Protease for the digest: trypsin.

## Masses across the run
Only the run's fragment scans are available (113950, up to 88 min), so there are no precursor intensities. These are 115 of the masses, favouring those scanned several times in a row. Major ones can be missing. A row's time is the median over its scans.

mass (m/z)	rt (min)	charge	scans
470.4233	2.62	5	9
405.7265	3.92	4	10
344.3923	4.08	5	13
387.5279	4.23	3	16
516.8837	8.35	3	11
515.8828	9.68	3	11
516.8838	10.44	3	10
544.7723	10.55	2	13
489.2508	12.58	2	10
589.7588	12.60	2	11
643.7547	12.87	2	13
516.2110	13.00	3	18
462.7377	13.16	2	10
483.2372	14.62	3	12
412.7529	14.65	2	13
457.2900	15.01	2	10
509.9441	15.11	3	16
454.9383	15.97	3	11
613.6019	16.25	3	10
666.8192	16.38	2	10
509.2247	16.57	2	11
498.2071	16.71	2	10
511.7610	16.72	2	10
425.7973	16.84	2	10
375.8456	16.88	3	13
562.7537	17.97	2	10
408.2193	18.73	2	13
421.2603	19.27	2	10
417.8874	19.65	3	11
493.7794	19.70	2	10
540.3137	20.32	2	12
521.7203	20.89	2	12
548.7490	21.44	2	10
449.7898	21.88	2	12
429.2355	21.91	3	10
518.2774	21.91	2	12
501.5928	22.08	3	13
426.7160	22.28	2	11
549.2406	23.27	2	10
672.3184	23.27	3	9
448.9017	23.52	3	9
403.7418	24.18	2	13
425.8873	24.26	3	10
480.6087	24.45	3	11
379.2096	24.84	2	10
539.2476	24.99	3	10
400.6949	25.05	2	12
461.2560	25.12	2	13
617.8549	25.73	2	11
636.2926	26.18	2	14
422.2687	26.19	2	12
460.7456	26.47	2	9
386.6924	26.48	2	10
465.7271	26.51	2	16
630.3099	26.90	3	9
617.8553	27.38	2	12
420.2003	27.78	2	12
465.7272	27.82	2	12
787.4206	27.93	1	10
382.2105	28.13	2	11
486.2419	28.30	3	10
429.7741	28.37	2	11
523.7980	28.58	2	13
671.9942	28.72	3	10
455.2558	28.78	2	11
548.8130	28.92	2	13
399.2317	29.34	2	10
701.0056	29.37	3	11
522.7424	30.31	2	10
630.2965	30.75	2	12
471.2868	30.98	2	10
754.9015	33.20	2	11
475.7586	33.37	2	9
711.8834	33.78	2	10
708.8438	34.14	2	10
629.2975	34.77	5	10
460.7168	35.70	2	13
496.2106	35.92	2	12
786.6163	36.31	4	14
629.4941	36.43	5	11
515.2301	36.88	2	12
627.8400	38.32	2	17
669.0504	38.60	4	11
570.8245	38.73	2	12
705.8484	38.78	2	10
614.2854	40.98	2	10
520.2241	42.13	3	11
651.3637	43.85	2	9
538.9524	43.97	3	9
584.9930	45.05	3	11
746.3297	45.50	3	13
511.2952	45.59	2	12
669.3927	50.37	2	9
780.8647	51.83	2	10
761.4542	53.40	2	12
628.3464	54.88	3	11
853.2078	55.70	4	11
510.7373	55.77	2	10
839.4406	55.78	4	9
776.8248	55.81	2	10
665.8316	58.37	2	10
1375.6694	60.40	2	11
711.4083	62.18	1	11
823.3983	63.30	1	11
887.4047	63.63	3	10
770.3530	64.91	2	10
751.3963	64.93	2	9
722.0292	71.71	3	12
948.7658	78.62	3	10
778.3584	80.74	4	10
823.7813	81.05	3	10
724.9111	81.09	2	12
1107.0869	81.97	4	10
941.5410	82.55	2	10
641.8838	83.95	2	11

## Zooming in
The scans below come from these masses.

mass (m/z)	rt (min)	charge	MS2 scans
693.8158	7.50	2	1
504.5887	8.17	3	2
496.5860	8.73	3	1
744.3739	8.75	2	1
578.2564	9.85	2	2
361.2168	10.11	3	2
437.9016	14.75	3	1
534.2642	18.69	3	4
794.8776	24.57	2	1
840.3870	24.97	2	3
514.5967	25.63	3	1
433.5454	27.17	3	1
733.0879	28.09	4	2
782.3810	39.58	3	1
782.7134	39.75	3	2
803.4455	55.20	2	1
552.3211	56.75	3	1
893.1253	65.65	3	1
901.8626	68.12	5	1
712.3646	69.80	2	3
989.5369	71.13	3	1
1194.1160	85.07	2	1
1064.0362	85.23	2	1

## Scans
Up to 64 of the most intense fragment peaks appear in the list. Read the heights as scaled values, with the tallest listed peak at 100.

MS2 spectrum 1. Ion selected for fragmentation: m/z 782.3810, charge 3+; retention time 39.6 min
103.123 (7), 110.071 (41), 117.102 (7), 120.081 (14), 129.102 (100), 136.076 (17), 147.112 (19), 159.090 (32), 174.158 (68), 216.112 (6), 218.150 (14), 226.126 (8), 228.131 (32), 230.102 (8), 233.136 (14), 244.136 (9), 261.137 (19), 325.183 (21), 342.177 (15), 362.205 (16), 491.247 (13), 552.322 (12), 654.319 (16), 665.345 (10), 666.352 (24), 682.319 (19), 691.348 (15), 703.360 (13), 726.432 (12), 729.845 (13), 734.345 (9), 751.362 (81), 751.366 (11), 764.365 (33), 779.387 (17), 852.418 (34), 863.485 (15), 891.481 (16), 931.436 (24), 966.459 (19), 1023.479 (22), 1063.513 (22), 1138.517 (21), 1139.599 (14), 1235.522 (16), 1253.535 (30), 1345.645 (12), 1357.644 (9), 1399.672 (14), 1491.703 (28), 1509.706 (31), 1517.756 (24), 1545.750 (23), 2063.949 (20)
Peptide matches:
#1 VQNPLNLASGVDNGNTPYETNK | 99%
Explained peaks: y1-H2O (129.102), y6 (751.362), y7 (852.418), b2 (228.131), b6 (666.352), y9 (1023.479), y8 (966.459), y1 (147.112), immonium Y (136.076), y3 (362.205), y11-NH3 (1235.522), y5 (654.319), b3 (342.177), y4 (491.247), b5 (552.322), y6-NH3 (734.345)

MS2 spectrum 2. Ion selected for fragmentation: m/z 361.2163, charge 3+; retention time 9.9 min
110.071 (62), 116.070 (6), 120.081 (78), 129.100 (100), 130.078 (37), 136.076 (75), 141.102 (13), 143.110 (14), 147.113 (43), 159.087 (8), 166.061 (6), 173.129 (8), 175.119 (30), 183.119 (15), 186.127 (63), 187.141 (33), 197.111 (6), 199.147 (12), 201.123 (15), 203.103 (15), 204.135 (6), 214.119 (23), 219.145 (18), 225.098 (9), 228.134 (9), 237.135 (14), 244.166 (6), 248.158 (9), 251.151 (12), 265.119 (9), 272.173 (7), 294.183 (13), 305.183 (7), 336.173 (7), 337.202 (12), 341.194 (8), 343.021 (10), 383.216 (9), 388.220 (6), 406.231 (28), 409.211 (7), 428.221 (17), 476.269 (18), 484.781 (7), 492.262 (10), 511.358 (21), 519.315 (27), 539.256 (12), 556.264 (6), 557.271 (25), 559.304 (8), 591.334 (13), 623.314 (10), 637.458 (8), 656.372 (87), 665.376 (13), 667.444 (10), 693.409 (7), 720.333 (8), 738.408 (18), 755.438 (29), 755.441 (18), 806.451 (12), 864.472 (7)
Peptide matches:
#1 LNVVHITGTK | 99%
Explained peaks: y6 (656.372), immonium H (110.071), y1 (147.113), y4 (406.231), y5 (519.315), y7 (755.441), y7-NH3 (738.408), y9-NH3++ (476.269), y2 (248.158), b2 (228.134), y3 (305.183), y9++ (484.781), y2-NH3++ (116.070), y4-H2O (388.220)

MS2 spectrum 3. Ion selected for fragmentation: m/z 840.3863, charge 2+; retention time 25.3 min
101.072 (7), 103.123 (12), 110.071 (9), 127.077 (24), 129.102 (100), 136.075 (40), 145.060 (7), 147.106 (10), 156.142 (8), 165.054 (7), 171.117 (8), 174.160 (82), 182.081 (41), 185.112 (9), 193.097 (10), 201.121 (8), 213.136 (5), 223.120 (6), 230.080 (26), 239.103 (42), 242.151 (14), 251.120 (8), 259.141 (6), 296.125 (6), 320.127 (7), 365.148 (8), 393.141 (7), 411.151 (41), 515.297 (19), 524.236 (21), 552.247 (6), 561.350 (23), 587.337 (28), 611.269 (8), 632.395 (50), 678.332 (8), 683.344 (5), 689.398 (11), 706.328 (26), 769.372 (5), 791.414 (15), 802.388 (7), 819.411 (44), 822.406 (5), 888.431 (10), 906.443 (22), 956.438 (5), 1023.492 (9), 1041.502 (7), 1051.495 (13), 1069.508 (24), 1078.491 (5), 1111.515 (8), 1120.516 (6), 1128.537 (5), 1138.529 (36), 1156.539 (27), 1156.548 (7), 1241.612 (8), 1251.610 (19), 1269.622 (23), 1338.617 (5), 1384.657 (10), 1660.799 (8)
Peptide matches:
#1 GPSQAQHISYSLDGGY | 98%
Explained peaks: b8 (819.411), y2 (239.103), y1 (182.081), y4 (411.151), immonium Y (136.075), b11-H2O (1138.529), b11 (1156.539), internal DGG (230.080), b7 (706.328), b10 (1069.508), b12 (1269.622), b9 (906.443), y5 (524.236), b12-H2O (1251.610), a8 (791.414), b10-H2O (1051.495), b9-H2O (888.431), b13 (1384.657), immonium H (110.071), y6 (611.269), a7 (678.332), y10 (1111.515), b8-NH3 (802.388), immonium Q (101.072), y4-H2O (393.141), y3 (296.125), b6-NH3 (552.247), a11 (1128.537), y9-H2O (956.438)

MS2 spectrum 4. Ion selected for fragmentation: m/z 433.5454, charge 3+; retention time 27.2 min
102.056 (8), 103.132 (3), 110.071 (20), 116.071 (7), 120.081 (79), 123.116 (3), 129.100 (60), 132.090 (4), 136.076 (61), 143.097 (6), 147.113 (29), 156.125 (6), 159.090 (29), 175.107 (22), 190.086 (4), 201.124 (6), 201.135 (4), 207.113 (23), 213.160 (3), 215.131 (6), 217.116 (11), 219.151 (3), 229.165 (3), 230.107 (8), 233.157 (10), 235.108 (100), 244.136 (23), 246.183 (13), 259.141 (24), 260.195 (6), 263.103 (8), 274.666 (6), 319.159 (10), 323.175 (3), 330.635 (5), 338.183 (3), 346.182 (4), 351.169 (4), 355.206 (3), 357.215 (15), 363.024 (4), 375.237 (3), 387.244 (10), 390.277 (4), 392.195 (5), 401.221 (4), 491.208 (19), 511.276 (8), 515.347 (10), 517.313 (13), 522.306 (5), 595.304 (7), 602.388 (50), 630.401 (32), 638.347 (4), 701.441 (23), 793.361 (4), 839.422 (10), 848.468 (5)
Peptide matches: none found

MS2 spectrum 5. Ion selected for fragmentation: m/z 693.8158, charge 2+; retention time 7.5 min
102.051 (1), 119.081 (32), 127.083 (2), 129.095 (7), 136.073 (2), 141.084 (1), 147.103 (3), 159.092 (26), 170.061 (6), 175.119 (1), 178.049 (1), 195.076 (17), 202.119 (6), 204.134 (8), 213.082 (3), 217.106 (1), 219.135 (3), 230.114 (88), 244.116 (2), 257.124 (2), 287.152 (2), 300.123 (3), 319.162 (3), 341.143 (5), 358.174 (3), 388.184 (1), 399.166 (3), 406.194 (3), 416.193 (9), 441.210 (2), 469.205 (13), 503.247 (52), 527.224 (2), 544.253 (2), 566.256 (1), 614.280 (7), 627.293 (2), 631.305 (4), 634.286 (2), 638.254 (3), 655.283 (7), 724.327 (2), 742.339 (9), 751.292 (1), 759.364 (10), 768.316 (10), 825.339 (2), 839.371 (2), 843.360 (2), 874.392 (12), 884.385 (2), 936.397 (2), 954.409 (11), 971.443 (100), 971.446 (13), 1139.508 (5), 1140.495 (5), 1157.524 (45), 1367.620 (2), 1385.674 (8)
Peptide matches:
#1 TQWPDQQPSDGK | 99%
Explained peaks: y9 (971.443), b2 (230.114), y5 (503.247), y10 (1157.524), immonium W (159.092), internal PDQQ (469.205), y8 (874.392), y9-NH3 (954.409), y7 (759.364), b3 (416.193), y7-NH3 (742.339), y2 (204.134), y6-NH3 (614.280), a2 (202.119), internal PDQ (341.143), y10-H2O (1139.508), y10-NH3 (1140.495), y6 (631.305), y3 (319.162), b3-NH3 (399.166), y4 (406.194), b7 (884.385), internal QQPS (441.210), internal QWPD (527.224), y11-H2O++ (634.286), internal QQ (257.124), internal PDQQP (566.256), y4-H2O (388.184)

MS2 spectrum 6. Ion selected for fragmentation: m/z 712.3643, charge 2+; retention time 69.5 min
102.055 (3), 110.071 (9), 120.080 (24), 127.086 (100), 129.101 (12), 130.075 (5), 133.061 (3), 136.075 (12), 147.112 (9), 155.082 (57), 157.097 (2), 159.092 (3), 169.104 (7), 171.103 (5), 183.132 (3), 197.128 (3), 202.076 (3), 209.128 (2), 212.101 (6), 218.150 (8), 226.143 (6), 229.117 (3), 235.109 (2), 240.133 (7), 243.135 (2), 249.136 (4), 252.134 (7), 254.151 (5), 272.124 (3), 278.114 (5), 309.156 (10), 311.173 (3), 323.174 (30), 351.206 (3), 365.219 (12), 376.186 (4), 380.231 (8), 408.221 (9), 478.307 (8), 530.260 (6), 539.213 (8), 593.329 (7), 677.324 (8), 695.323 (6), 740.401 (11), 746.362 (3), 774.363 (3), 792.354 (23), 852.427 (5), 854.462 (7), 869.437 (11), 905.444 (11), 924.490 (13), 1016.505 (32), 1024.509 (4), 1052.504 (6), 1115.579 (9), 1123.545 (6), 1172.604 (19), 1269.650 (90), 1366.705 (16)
Peptide matches:
#1 GPPGVFEFDIFAK | 99%
Explained peaks: a2 (127.086), y11 (1269.650), b2 (155.082), y8 (1016.505), immonium F (120.080), y10 (1172.604), y12 (1366.705), y1-H2O (129.101), y3 (365.219), y7 (869.437), y6 (740.401), b4 (309.156), y9 (1115.579), y1 (147.112), b5 (408.221), y4 (478.307), internal FEFD (539.213), a5 (380.231), y2 (218.150), y5 (593.329), b3 (252.134), internal PGVFE (530.260), internal PGV (254.151), y7-NH3 (852.427), internal VFE (376.186), immonium E (102.055), internal DI (229.117), internal PPGV (351.206), internal GV (157.097)

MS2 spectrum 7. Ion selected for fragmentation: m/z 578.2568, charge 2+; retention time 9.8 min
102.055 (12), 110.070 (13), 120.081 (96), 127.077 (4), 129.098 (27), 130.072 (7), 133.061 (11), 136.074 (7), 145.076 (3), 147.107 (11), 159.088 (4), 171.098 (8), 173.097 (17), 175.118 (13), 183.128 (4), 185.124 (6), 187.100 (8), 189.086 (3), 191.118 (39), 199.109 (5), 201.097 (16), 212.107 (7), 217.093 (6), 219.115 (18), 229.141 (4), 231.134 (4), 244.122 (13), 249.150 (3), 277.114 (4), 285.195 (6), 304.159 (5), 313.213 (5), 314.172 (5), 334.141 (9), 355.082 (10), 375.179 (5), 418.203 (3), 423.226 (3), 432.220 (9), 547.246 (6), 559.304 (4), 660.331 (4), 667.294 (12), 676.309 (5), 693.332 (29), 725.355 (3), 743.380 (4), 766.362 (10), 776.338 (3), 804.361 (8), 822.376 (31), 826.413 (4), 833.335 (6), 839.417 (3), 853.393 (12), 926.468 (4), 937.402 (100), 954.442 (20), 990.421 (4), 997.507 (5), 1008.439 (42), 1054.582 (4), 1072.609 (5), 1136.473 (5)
Peptide matches:
#1 FADENFQER | 99%
Explained peaks: y7 (937.402), immonium F (120.081), y8 (1008.439), a2 (191.118), y6 (822.376), y5 (693.332), b2 (219.115), y1 (175.118), immonium E (102.055), y3 (432.220), b3 (334.141), y6-H2O (804.361), y2 (304.159), y5-NH3 (676.309), y8-H2O (990.421)

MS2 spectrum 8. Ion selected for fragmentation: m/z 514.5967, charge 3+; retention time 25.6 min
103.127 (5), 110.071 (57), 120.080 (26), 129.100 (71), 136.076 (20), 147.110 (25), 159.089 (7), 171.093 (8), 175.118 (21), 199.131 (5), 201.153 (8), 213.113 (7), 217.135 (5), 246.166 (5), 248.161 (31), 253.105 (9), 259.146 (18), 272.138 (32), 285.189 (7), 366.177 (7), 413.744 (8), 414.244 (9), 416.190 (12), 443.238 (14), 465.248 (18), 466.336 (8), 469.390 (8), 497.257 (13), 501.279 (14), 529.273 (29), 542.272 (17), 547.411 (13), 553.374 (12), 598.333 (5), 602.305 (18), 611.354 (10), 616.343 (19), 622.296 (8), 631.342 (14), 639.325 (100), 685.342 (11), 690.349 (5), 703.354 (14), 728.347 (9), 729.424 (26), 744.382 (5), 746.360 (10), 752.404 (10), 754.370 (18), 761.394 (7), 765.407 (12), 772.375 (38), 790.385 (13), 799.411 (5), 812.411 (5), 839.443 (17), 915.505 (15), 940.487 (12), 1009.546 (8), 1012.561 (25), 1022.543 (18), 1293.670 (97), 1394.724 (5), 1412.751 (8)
Peptide matches:
#1 HDIVHTSIPFGYR | 90%
Explained peaks: y5 (639.325), immonium H (110.071), b7-H2O (772.375), immonium F (120.080), y1 (175.118), immonium Y (136.076), b4 (465.248), b5 (602.305), y4 (542.272), y7 (839.443), b8-H2O++ (443.238), b6 (703.354), b7 (790.385), y8 (940.487), b6-H2O (685.342), y6 (752.404), y5-NH3 (622.296), b3 (366.177)
Probable co-eluting peptide: RDGSLPWLRPDTK (3+), giving y2 (248.161), b4 (416.190), b5 (529.273), y5 (616.343), y6 (729.424), y7 (915.505), y8 (1012.561), b11 (1293.670), b12 (1394.724)

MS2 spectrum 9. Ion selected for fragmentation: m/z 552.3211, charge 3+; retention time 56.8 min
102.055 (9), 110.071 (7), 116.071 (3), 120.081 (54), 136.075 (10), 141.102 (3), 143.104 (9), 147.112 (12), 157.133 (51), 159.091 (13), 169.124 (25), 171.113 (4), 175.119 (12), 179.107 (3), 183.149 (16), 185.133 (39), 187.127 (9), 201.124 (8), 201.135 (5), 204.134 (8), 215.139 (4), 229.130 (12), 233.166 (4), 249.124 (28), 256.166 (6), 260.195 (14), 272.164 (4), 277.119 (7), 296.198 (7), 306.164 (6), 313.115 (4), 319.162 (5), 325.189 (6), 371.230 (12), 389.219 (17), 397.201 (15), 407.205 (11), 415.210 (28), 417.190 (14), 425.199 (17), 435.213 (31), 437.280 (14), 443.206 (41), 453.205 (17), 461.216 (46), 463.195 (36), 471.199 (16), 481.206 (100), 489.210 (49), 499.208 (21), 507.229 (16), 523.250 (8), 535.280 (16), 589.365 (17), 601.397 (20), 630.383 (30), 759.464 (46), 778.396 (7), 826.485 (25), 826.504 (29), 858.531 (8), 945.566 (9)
Peptide matches:
#1 AIAPINESVSAIVELK selected as M+1 | 90%
Explained peaks: a2 (157.133), y7 (759.464), y5 (601.397), y2 (260.195), y1 (147.112), y3-H2O (371.230), y9 (945.566), immonium E (102.055), y8 (858.531), b3 (256.166)

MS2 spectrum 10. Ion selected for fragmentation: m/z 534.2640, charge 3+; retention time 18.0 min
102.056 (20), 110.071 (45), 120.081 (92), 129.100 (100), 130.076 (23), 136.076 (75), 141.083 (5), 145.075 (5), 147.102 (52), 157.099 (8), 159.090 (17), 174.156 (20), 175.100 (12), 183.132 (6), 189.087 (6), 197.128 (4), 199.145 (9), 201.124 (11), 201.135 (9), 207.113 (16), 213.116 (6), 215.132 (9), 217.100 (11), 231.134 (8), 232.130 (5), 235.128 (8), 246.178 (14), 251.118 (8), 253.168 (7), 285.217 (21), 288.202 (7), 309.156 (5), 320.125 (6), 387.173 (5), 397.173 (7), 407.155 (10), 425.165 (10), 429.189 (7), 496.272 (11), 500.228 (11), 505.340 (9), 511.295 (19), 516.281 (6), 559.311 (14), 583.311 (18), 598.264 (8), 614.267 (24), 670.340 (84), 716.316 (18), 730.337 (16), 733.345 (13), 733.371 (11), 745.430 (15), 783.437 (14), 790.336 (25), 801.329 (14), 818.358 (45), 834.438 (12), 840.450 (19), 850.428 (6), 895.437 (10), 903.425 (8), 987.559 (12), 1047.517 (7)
Peptide matches:
#1 YGHAANFGISSSYVK | 99%
Explained peaks: immonium F (120.081), y6 (670.340), immonium Y (136.076), immonium H (110.071), b8 (818.358), b6 (614.267), y8 (840.450), y5 (583.311), b8-NH3 (801.329), y7 (783.437), y2 (246.178), b5 (500.228), internal IS (201.124), y4 (496.272), internal SSSY (425.165), b4 (429.189)

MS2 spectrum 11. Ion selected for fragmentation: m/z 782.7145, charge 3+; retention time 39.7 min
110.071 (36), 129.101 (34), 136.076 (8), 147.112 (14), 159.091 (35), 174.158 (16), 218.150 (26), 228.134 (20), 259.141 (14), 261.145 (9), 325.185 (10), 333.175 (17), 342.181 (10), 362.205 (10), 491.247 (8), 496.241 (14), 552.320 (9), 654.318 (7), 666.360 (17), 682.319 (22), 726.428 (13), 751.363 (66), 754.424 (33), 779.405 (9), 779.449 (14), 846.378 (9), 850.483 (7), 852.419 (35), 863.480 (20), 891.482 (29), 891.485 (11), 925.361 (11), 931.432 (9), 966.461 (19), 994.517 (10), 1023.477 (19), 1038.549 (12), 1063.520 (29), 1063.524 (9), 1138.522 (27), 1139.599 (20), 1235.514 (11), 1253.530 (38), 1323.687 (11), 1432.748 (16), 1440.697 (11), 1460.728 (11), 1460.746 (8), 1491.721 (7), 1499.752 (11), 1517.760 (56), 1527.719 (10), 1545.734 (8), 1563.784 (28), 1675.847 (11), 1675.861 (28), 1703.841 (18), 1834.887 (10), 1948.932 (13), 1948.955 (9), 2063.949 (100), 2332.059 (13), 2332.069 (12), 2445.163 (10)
Against scan 1, this peptide measures about 1.00 Da heavier. The peaks in common include that scan's y1, y3, y4, y5, y6, y7, y8 and y9.
Peptide matches:
#1 VQNPLNLASGVDN(deam)GNTPYETNK | 99%
Explained peaks: y6 (751.363), y11 (1253.530), y7 (852.419), y1-H2O (129.101), y10 (1138.522), b2 (228.134), y9 (1023.477), y8 (966.461), b6 (666.360), b7 (779.449), y1 (147.112), y11-H2O (1235.514), y3 (362.205), b10 (994.517), b3 (342.181), b5 (552.320), y4 (491.247), immonium Y (136.076), b8 (850.483), y5 (654.318)

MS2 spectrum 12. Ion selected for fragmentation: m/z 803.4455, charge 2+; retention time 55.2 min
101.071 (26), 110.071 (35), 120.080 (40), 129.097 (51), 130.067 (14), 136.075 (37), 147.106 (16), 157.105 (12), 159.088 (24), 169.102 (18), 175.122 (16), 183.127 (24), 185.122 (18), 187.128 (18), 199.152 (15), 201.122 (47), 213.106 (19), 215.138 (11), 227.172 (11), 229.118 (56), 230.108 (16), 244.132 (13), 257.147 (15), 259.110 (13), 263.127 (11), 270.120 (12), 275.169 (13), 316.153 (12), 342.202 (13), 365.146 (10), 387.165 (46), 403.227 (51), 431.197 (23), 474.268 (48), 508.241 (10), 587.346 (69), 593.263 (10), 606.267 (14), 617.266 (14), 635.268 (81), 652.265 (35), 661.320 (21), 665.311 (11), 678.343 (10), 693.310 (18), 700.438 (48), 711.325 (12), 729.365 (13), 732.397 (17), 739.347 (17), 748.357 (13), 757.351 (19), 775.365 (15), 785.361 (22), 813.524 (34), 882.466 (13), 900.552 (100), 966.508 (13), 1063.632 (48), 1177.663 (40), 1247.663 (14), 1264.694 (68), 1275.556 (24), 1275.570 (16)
Peptide matches:
#1 IDISNYSLILAGAQK | 99%
Explained peaks: y9 (900.552), y6 (587.346), y12 (1264.694), b2 (229.118), y4 (403.227), y7 (700.438), y10 (1063.632), y5 (474.268), a2 (201.122), y11 (1177.663), immonium Y (136.075), y8 (813.524), immonium Q (101.071), b7-H2O (775.365), y12-NH3 (1247.663), b3 (342.202), y2 (275.169), internal DIS (316.153), internal SNY (365.146)

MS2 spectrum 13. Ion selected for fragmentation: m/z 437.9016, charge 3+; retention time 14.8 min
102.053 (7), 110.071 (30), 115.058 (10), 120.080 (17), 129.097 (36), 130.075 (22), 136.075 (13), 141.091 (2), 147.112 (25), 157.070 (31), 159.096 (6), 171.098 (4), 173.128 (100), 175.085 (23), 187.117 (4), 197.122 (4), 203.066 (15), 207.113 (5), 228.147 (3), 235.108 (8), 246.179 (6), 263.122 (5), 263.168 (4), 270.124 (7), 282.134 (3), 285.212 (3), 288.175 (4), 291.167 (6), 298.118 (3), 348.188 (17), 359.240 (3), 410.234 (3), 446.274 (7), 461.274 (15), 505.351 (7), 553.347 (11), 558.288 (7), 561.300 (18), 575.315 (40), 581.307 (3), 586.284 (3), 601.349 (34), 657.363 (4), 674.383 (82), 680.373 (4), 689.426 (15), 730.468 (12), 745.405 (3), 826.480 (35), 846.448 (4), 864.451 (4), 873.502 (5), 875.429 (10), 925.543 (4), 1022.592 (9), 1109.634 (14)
Peptide matches:
#1 SDSPVHGLSSVVK | 99%
Explained peaks: y3++ (173.128), y8 (826.480), immonium H (110.071), y1 (147.112), b2 (203.066), y7 (689.426), y11 (1109.634), y10 (1022.592), y2 (246.179), y9 (925.543)

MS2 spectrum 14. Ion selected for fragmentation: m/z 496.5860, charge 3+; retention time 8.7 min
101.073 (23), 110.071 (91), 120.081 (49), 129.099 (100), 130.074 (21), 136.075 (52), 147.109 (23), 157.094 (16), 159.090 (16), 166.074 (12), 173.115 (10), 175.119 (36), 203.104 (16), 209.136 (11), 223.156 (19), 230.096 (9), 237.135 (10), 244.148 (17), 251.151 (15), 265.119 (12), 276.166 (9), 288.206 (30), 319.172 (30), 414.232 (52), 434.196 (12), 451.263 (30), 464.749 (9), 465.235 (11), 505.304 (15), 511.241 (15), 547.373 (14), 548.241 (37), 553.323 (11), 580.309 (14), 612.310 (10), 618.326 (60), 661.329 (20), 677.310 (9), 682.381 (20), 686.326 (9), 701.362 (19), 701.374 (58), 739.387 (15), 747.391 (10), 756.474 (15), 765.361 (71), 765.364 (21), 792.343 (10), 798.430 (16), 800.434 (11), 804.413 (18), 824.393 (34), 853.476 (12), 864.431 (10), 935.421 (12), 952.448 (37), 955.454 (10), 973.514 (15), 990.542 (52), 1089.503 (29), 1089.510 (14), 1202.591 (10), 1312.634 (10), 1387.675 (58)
Peptide matches:
#1 VGQLHQYLNDSGR selected as M+1 | 99%
Explained peaks: immonium H (110.071), y12 (1387.675), immonium Y (136.075), y5 (548.241), y8 (952.448), y1 (175.119), y7 (824.393), y3 (319.172), y6 (661.329), y9 (1089.510), y8-NH3 (935.421), y4 (434.196), b12 (1312.634), y10 (1202.591)

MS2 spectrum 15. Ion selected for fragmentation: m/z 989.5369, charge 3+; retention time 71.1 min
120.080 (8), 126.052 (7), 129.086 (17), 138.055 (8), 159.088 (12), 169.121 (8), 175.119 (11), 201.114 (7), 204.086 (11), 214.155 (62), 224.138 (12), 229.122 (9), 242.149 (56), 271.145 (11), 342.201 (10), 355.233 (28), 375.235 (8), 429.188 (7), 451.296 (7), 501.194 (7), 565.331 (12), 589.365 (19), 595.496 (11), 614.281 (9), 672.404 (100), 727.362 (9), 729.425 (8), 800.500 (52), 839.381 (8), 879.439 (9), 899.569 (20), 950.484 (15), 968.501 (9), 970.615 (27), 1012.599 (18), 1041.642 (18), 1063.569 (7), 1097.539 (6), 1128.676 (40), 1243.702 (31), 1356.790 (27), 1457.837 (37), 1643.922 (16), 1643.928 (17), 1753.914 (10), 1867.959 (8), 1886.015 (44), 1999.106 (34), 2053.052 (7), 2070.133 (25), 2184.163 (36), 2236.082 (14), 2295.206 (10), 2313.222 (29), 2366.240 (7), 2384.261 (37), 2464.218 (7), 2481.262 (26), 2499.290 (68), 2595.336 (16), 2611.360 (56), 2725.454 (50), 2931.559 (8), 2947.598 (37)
Peptide matches:
#1 QIIIDAENALNQWTLDSAAVKPSLSIR | 99%
Explained peaks: y6 (672.404), y23 (2499.290), a2 (214.155), b2 (242.149), y7 (800.500), y25 (2725.454), y17 (1886.015), y11 (1128.676), y22 (2384.261), y14 (1457.837), y20 (2184.163), y18 (1999.106), y12 (1243.702), y21 (2313.222), b3 (355.233), y13 (1356.790), y9 (970.615), y23-H2O (2481.262), y19 (2070.133), y8 (899.569), y10 (1041.642), y15 (1643.922), y24-NH3 (2595.336), b2-H2O (224.138), b5-H2O (565.331), y1 (175.119), internal IID (342.201), b21 (2295.206), b9 (968.501), y3 (375.235), y14++ (729.425), y22-H2O (2366.240), b10-H2O (1063.569), b4-NH3 (451.296), internal NQW (429.188)

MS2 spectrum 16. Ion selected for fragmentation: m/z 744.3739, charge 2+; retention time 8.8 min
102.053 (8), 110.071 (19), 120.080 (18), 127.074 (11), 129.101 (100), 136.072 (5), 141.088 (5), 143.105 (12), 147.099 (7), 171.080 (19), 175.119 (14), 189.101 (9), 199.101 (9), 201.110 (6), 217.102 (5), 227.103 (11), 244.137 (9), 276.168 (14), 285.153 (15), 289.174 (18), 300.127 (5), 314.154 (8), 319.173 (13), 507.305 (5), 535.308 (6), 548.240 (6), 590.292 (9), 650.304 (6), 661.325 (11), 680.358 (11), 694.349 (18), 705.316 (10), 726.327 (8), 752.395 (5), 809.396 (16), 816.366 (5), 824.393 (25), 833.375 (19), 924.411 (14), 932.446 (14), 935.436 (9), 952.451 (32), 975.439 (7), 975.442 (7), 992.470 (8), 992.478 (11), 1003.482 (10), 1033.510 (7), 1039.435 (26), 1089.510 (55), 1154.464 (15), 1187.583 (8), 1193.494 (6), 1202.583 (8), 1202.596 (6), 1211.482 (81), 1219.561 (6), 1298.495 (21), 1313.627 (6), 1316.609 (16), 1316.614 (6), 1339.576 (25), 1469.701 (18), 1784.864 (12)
Peptide matches:
#1 VGQLHQYLNDSGR selected as M+1 | 99%
Explained peaks: a2 (129.101), y9 (1089.510), y8 (952.451), y7 (824.393), immonium H (110.071), y12++ (694.349), b7-NH3 (809.396), b3 (285.153), y1 (175.119), y3 (319.173), y6 (661.325), y8-NH3 (935.436), b5 (535.308), y5 (548.240), y10 (1202.596), y11-NH3 (1313.627), a5 (507.305)

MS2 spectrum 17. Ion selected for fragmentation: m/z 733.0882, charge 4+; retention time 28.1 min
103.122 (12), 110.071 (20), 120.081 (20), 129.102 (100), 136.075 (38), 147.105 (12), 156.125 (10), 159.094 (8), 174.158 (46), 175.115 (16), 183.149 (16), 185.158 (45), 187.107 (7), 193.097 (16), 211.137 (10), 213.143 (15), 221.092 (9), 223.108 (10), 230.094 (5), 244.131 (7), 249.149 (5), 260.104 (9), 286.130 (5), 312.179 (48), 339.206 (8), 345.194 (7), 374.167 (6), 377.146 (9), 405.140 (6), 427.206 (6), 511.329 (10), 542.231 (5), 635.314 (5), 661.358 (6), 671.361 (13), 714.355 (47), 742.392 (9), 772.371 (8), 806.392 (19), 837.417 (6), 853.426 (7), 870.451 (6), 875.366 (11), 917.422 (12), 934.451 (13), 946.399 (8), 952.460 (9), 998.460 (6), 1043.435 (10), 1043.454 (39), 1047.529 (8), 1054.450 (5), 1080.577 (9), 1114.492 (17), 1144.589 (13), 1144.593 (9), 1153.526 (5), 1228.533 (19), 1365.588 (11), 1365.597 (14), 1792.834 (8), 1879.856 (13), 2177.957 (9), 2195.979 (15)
Peptide matches:
#1 VIGDSYVSNDSGTGIVHNAPAFGEDDHR | 90%
Explained peaks: y2 (312.179), y9 (1043.454), immonium Y (136.075), immonium F (120.081), immonium H (110.071), y11 (1228.533), y10 (1114.492), y21 (2195.979), y12 (1365.597), y18 (1879.856), y7 (875.366), y21-H2O (2177.957), y8 (946.399), y17 (1792.834), y3 (427.206), y4 (542.231)

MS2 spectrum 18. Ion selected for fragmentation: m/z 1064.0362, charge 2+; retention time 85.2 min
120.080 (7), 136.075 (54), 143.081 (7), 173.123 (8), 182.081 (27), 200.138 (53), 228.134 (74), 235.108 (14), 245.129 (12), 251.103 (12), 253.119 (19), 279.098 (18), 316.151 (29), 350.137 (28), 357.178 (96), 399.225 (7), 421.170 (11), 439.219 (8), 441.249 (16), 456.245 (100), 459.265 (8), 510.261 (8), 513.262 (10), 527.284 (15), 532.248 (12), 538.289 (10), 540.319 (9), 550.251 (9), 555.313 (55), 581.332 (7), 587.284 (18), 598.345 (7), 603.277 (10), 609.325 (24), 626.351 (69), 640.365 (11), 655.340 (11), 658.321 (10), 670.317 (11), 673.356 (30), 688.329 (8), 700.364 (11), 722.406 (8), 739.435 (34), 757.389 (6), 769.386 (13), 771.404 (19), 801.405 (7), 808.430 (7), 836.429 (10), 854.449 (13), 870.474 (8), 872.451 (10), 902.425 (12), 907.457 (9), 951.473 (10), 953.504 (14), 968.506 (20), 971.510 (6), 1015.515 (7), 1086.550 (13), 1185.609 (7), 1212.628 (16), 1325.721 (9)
Peptide matches:
#1 NIEVVAINDPFITVDYAAY | 99%
Explained peaks: b4 (456.245), b3 (357.178), b2 (228.134), b6 (626.351), b5 (555.313), immonium Y (136.075), a2 (200.138), b7 (739.435), internal PFITVD (673.356), internal TVD (316.151), internal DYA (350.137), y1 (182.081), b6-NH3 (609.325), b9 (968.506), y2 (253.119), internal DY (279.098), b11 (1212.628), y2-H2O (235.108), internal PF (245.129), internal DY-CO (251.103), internal DYAA (421.170), b5-NH3 (538.289), b9-NH3 (951.473), b12 (1325.721), b7-NH3 (722.406), b4-NH3 (439.219), internal EVVA (399.225), immonium F (120.080), internal AA (143.081)

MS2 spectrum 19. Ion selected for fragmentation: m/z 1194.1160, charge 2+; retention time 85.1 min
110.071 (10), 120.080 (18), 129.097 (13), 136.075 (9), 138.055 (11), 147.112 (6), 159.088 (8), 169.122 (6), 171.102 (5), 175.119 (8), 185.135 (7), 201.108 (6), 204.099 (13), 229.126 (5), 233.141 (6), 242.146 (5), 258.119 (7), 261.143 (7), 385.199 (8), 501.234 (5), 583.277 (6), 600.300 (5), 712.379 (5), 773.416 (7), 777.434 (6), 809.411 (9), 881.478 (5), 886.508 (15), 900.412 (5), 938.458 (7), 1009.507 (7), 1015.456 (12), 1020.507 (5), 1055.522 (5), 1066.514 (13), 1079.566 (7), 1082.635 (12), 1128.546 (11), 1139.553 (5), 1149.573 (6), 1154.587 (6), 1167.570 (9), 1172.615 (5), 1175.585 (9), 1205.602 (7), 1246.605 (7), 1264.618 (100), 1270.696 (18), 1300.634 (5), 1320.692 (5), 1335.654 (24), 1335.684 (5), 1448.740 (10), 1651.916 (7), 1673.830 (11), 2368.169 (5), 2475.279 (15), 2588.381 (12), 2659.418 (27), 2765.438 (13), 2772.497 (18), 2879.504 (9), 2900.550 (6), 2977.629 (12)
Peptide matches:
#1 LDVGIDVPEQFQYAVGNVFFK selected as M+2 | 60%
Explained peaks: immonium F (120.080), y14 (1673.830), immonium Y (136.075), y1 (147.112), y8 (881.478), y18-H2O++ (1020.507), b7 (712.379), y10 (1172.615)

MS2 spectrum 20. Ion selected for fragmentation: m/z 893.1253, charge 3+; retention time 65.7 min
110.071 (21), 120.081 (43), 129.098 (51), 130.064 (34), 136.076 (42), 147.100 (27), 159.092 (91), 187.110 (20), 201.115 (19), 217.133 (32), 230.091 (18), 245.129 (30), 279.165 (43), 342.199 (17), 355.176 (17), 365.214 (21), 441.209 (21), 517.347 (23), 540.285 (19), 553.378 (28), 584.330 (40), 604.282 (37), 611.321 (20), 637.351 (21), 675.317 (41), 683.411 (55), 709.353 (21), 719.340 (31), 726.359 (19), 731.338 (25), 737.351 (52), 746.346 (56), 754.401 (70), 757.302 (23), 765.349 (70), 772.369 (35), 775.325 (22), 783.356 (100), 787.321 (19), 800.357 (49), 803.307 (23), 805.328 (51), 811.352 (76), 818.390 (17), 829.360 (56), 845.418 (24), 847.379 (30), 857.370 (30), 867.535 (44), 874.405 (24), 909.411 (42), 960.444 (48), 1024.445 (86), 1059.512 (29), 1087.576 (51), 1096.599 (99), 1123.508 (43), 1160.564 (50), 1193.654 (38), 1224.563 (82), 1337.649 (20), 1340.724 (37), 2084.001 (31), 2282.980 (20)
Peptide matches:
#1 KNIEVVAINDPFITVDYAAYM(ox)FK | 99%
Explained peaks: b10 (1096.599), y8 (1024.445), y10 (1224.563), y6 (746.346), b6 (683.411), y10-CH4SO (1160.564), y8-CH4SO (960.444), b8 (867.535), immonium F (120.081), y9 (1123.508), immonium Y (136.076), y7 (909.411), y5 (675.317), b11 (1193.654), y4 (604.282), b12 (1340.724), y9-CH4SO (1059.512), y7-CH4SO (845.418), y5-CH4SO (611.321), y11 (1337.649), b10-NH3++ (540.285)

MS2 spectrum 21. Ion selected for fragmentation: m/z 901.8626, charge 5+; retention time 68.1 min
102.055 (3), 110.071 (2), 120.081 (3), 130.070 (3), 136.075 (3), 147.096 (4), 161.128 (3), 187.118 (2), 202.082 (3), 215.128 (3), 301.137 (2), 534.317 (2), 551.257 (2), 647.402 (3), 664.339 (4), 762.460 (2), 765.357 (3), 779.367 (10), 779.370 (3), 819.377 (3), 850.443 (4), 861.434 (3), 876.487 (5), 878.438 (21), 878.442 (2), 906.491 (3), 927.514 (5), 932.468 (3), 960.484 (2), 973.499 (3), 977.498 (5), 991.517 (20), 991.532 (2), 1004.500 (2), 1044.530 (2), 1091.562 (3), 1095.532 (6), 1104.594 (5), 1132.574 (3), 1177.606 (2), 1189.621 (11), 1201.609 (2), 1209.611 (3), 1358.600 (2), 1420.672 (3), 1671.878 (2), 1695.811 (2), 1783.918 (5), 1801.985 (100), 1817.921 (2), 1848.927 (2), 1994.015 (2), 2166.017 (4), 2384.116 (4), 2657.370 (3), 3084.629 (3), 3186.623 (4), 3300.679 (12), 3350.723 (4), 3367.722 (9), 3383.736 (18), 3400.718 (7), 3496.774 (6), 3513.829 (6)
Peptide matches: no reliable match

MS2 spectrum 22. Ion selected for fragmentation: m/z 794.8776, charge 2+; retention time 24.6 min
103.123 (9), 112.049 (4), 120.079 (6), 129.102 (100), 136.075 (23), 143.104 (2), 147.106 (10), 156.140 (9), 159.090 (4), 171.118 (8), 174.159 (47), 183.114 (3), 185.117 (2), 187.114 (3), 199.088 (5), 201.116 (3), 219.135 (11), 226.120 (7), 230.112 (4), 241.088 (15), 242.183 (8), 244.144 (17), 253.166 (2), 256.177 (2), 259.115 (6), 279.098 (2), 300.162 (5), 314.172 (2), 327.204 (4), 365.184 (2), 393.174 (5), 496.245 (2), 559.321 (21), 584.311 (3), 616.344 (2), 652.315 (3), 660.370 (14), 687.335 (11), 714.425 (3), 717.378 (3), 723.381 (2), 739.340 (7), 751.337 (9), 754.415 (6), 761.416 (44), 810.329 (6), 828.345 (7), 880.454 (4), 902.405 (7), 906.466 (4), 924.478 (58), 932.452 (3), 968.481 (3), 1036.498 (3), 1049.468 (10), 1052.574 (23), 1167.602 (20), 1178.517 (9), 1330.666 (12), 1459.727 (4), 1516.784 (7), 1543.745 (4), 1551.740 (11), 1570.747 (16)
Peptide matches:
#1 (ac)-SEYDKYTTPLSSR | 99%
Explained peaks: y8 (924.478), y7 (761.416), y9 (1052.574), immonium Y (136.075), y5 (559.321), y10 (1167.602), y2-H2O (244.144), y6 (660.370), y11 (1330.666), b6 (828.345), b6-H2O (810.329), y8-H2O (906.466), y10++ (584.311)

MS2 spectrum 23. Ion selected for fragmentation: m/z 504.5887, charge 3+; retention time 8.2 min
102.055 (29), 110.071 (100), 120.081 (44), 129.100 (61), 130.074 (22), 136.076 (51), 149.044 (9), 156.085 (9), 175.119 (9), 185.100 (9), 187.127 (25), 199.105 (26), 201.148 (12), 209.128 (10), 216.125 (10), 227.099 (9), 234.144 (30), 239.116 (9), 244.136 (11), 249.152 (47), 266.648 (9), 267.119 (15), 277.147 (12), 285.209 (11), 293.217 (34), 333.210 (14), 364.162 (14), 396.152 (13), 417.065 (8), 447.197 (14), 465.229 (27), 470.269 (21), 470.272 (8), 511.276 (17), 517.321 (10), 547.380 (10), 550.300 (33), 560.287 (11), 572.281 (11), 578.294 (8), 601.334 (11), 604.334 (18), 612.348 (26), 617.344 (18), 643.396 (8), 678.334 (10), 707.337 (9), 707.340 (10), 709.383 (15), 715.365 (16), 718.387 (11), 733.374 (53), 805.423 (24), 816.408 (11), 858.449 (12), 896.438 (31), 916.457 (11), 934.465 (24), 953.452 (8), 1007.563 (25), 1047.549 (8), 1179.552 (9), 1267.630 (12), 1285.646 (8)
Peptide matches:
#1 PEHTIESTFHVSK | 99%
Explained peaks: immonium H (110.071), immonium F (120.081), a5 (550.300), y2 (234.144), immonium E (102.055), a2 (199.105), y8 (934.465), y7 (805.423), y5 (617.344), b3 (364.162), y3 (333.210), b4-H2O (447.197), y11-H2O (1267.630), y8-H2O (916.457), b5-H2O (560.287), y6 (718.387), b6 (707.337), b2 (227.099), b10 (1179.552), b5 (578.294), y4 (470.272), y11 (1285.646), y9 (1047.549)

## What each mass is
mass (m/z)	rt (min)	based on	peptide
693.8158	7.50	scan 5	TQWPDQQPSDGK
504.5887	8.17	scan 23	PEHTIESTFHVSK
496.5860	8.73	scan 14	VGQLHQYLNDSGR selected as M+1
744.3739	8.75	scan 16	VGQLHQYLNDSGR selected as M+1
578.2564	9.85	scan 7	FADENFQER
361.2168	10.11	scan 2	LNVVHITGTK
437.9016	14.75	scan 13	SDSPVHGLSSVVK
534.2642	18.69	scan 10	YGHAANFGISSSYVK
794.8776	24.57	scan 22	(ac)-SEYDKYTTPLSSR
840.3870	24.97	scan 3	GPSQAQHISYSLDGGY
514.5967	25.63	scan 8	HDIVHTSIPFGYR
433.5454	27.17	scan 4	unknown
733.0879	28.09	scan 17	VIGDSYVSNDSGTGIVHNAPAFGEDDHR
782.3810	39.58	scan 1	VQNPLNLASGVDNGNTPYETNK
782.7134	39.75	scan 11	VQNPLNLASGVDN(deam)GNTPYETNK
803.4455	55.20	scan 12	IDISNYSLILAGAQK
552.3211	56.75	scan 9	AIAPINESVSAIVELK selected as M+1
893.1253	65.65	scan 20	KNIEVVAINDPFITVDYAAYM(ox)FK
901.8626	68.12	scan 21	unknown
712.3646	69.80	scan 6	GPPGVFEFDIFAK
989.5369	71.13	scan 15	QIIIDAENALNQWTLDSAAVKPSLSIR
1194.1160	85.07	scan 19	LDVGIDVPEQFQYAVGNVFFK selected as M+2 (uncertain)
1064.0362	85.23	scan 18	NIEVVAINDPFITVDYAAY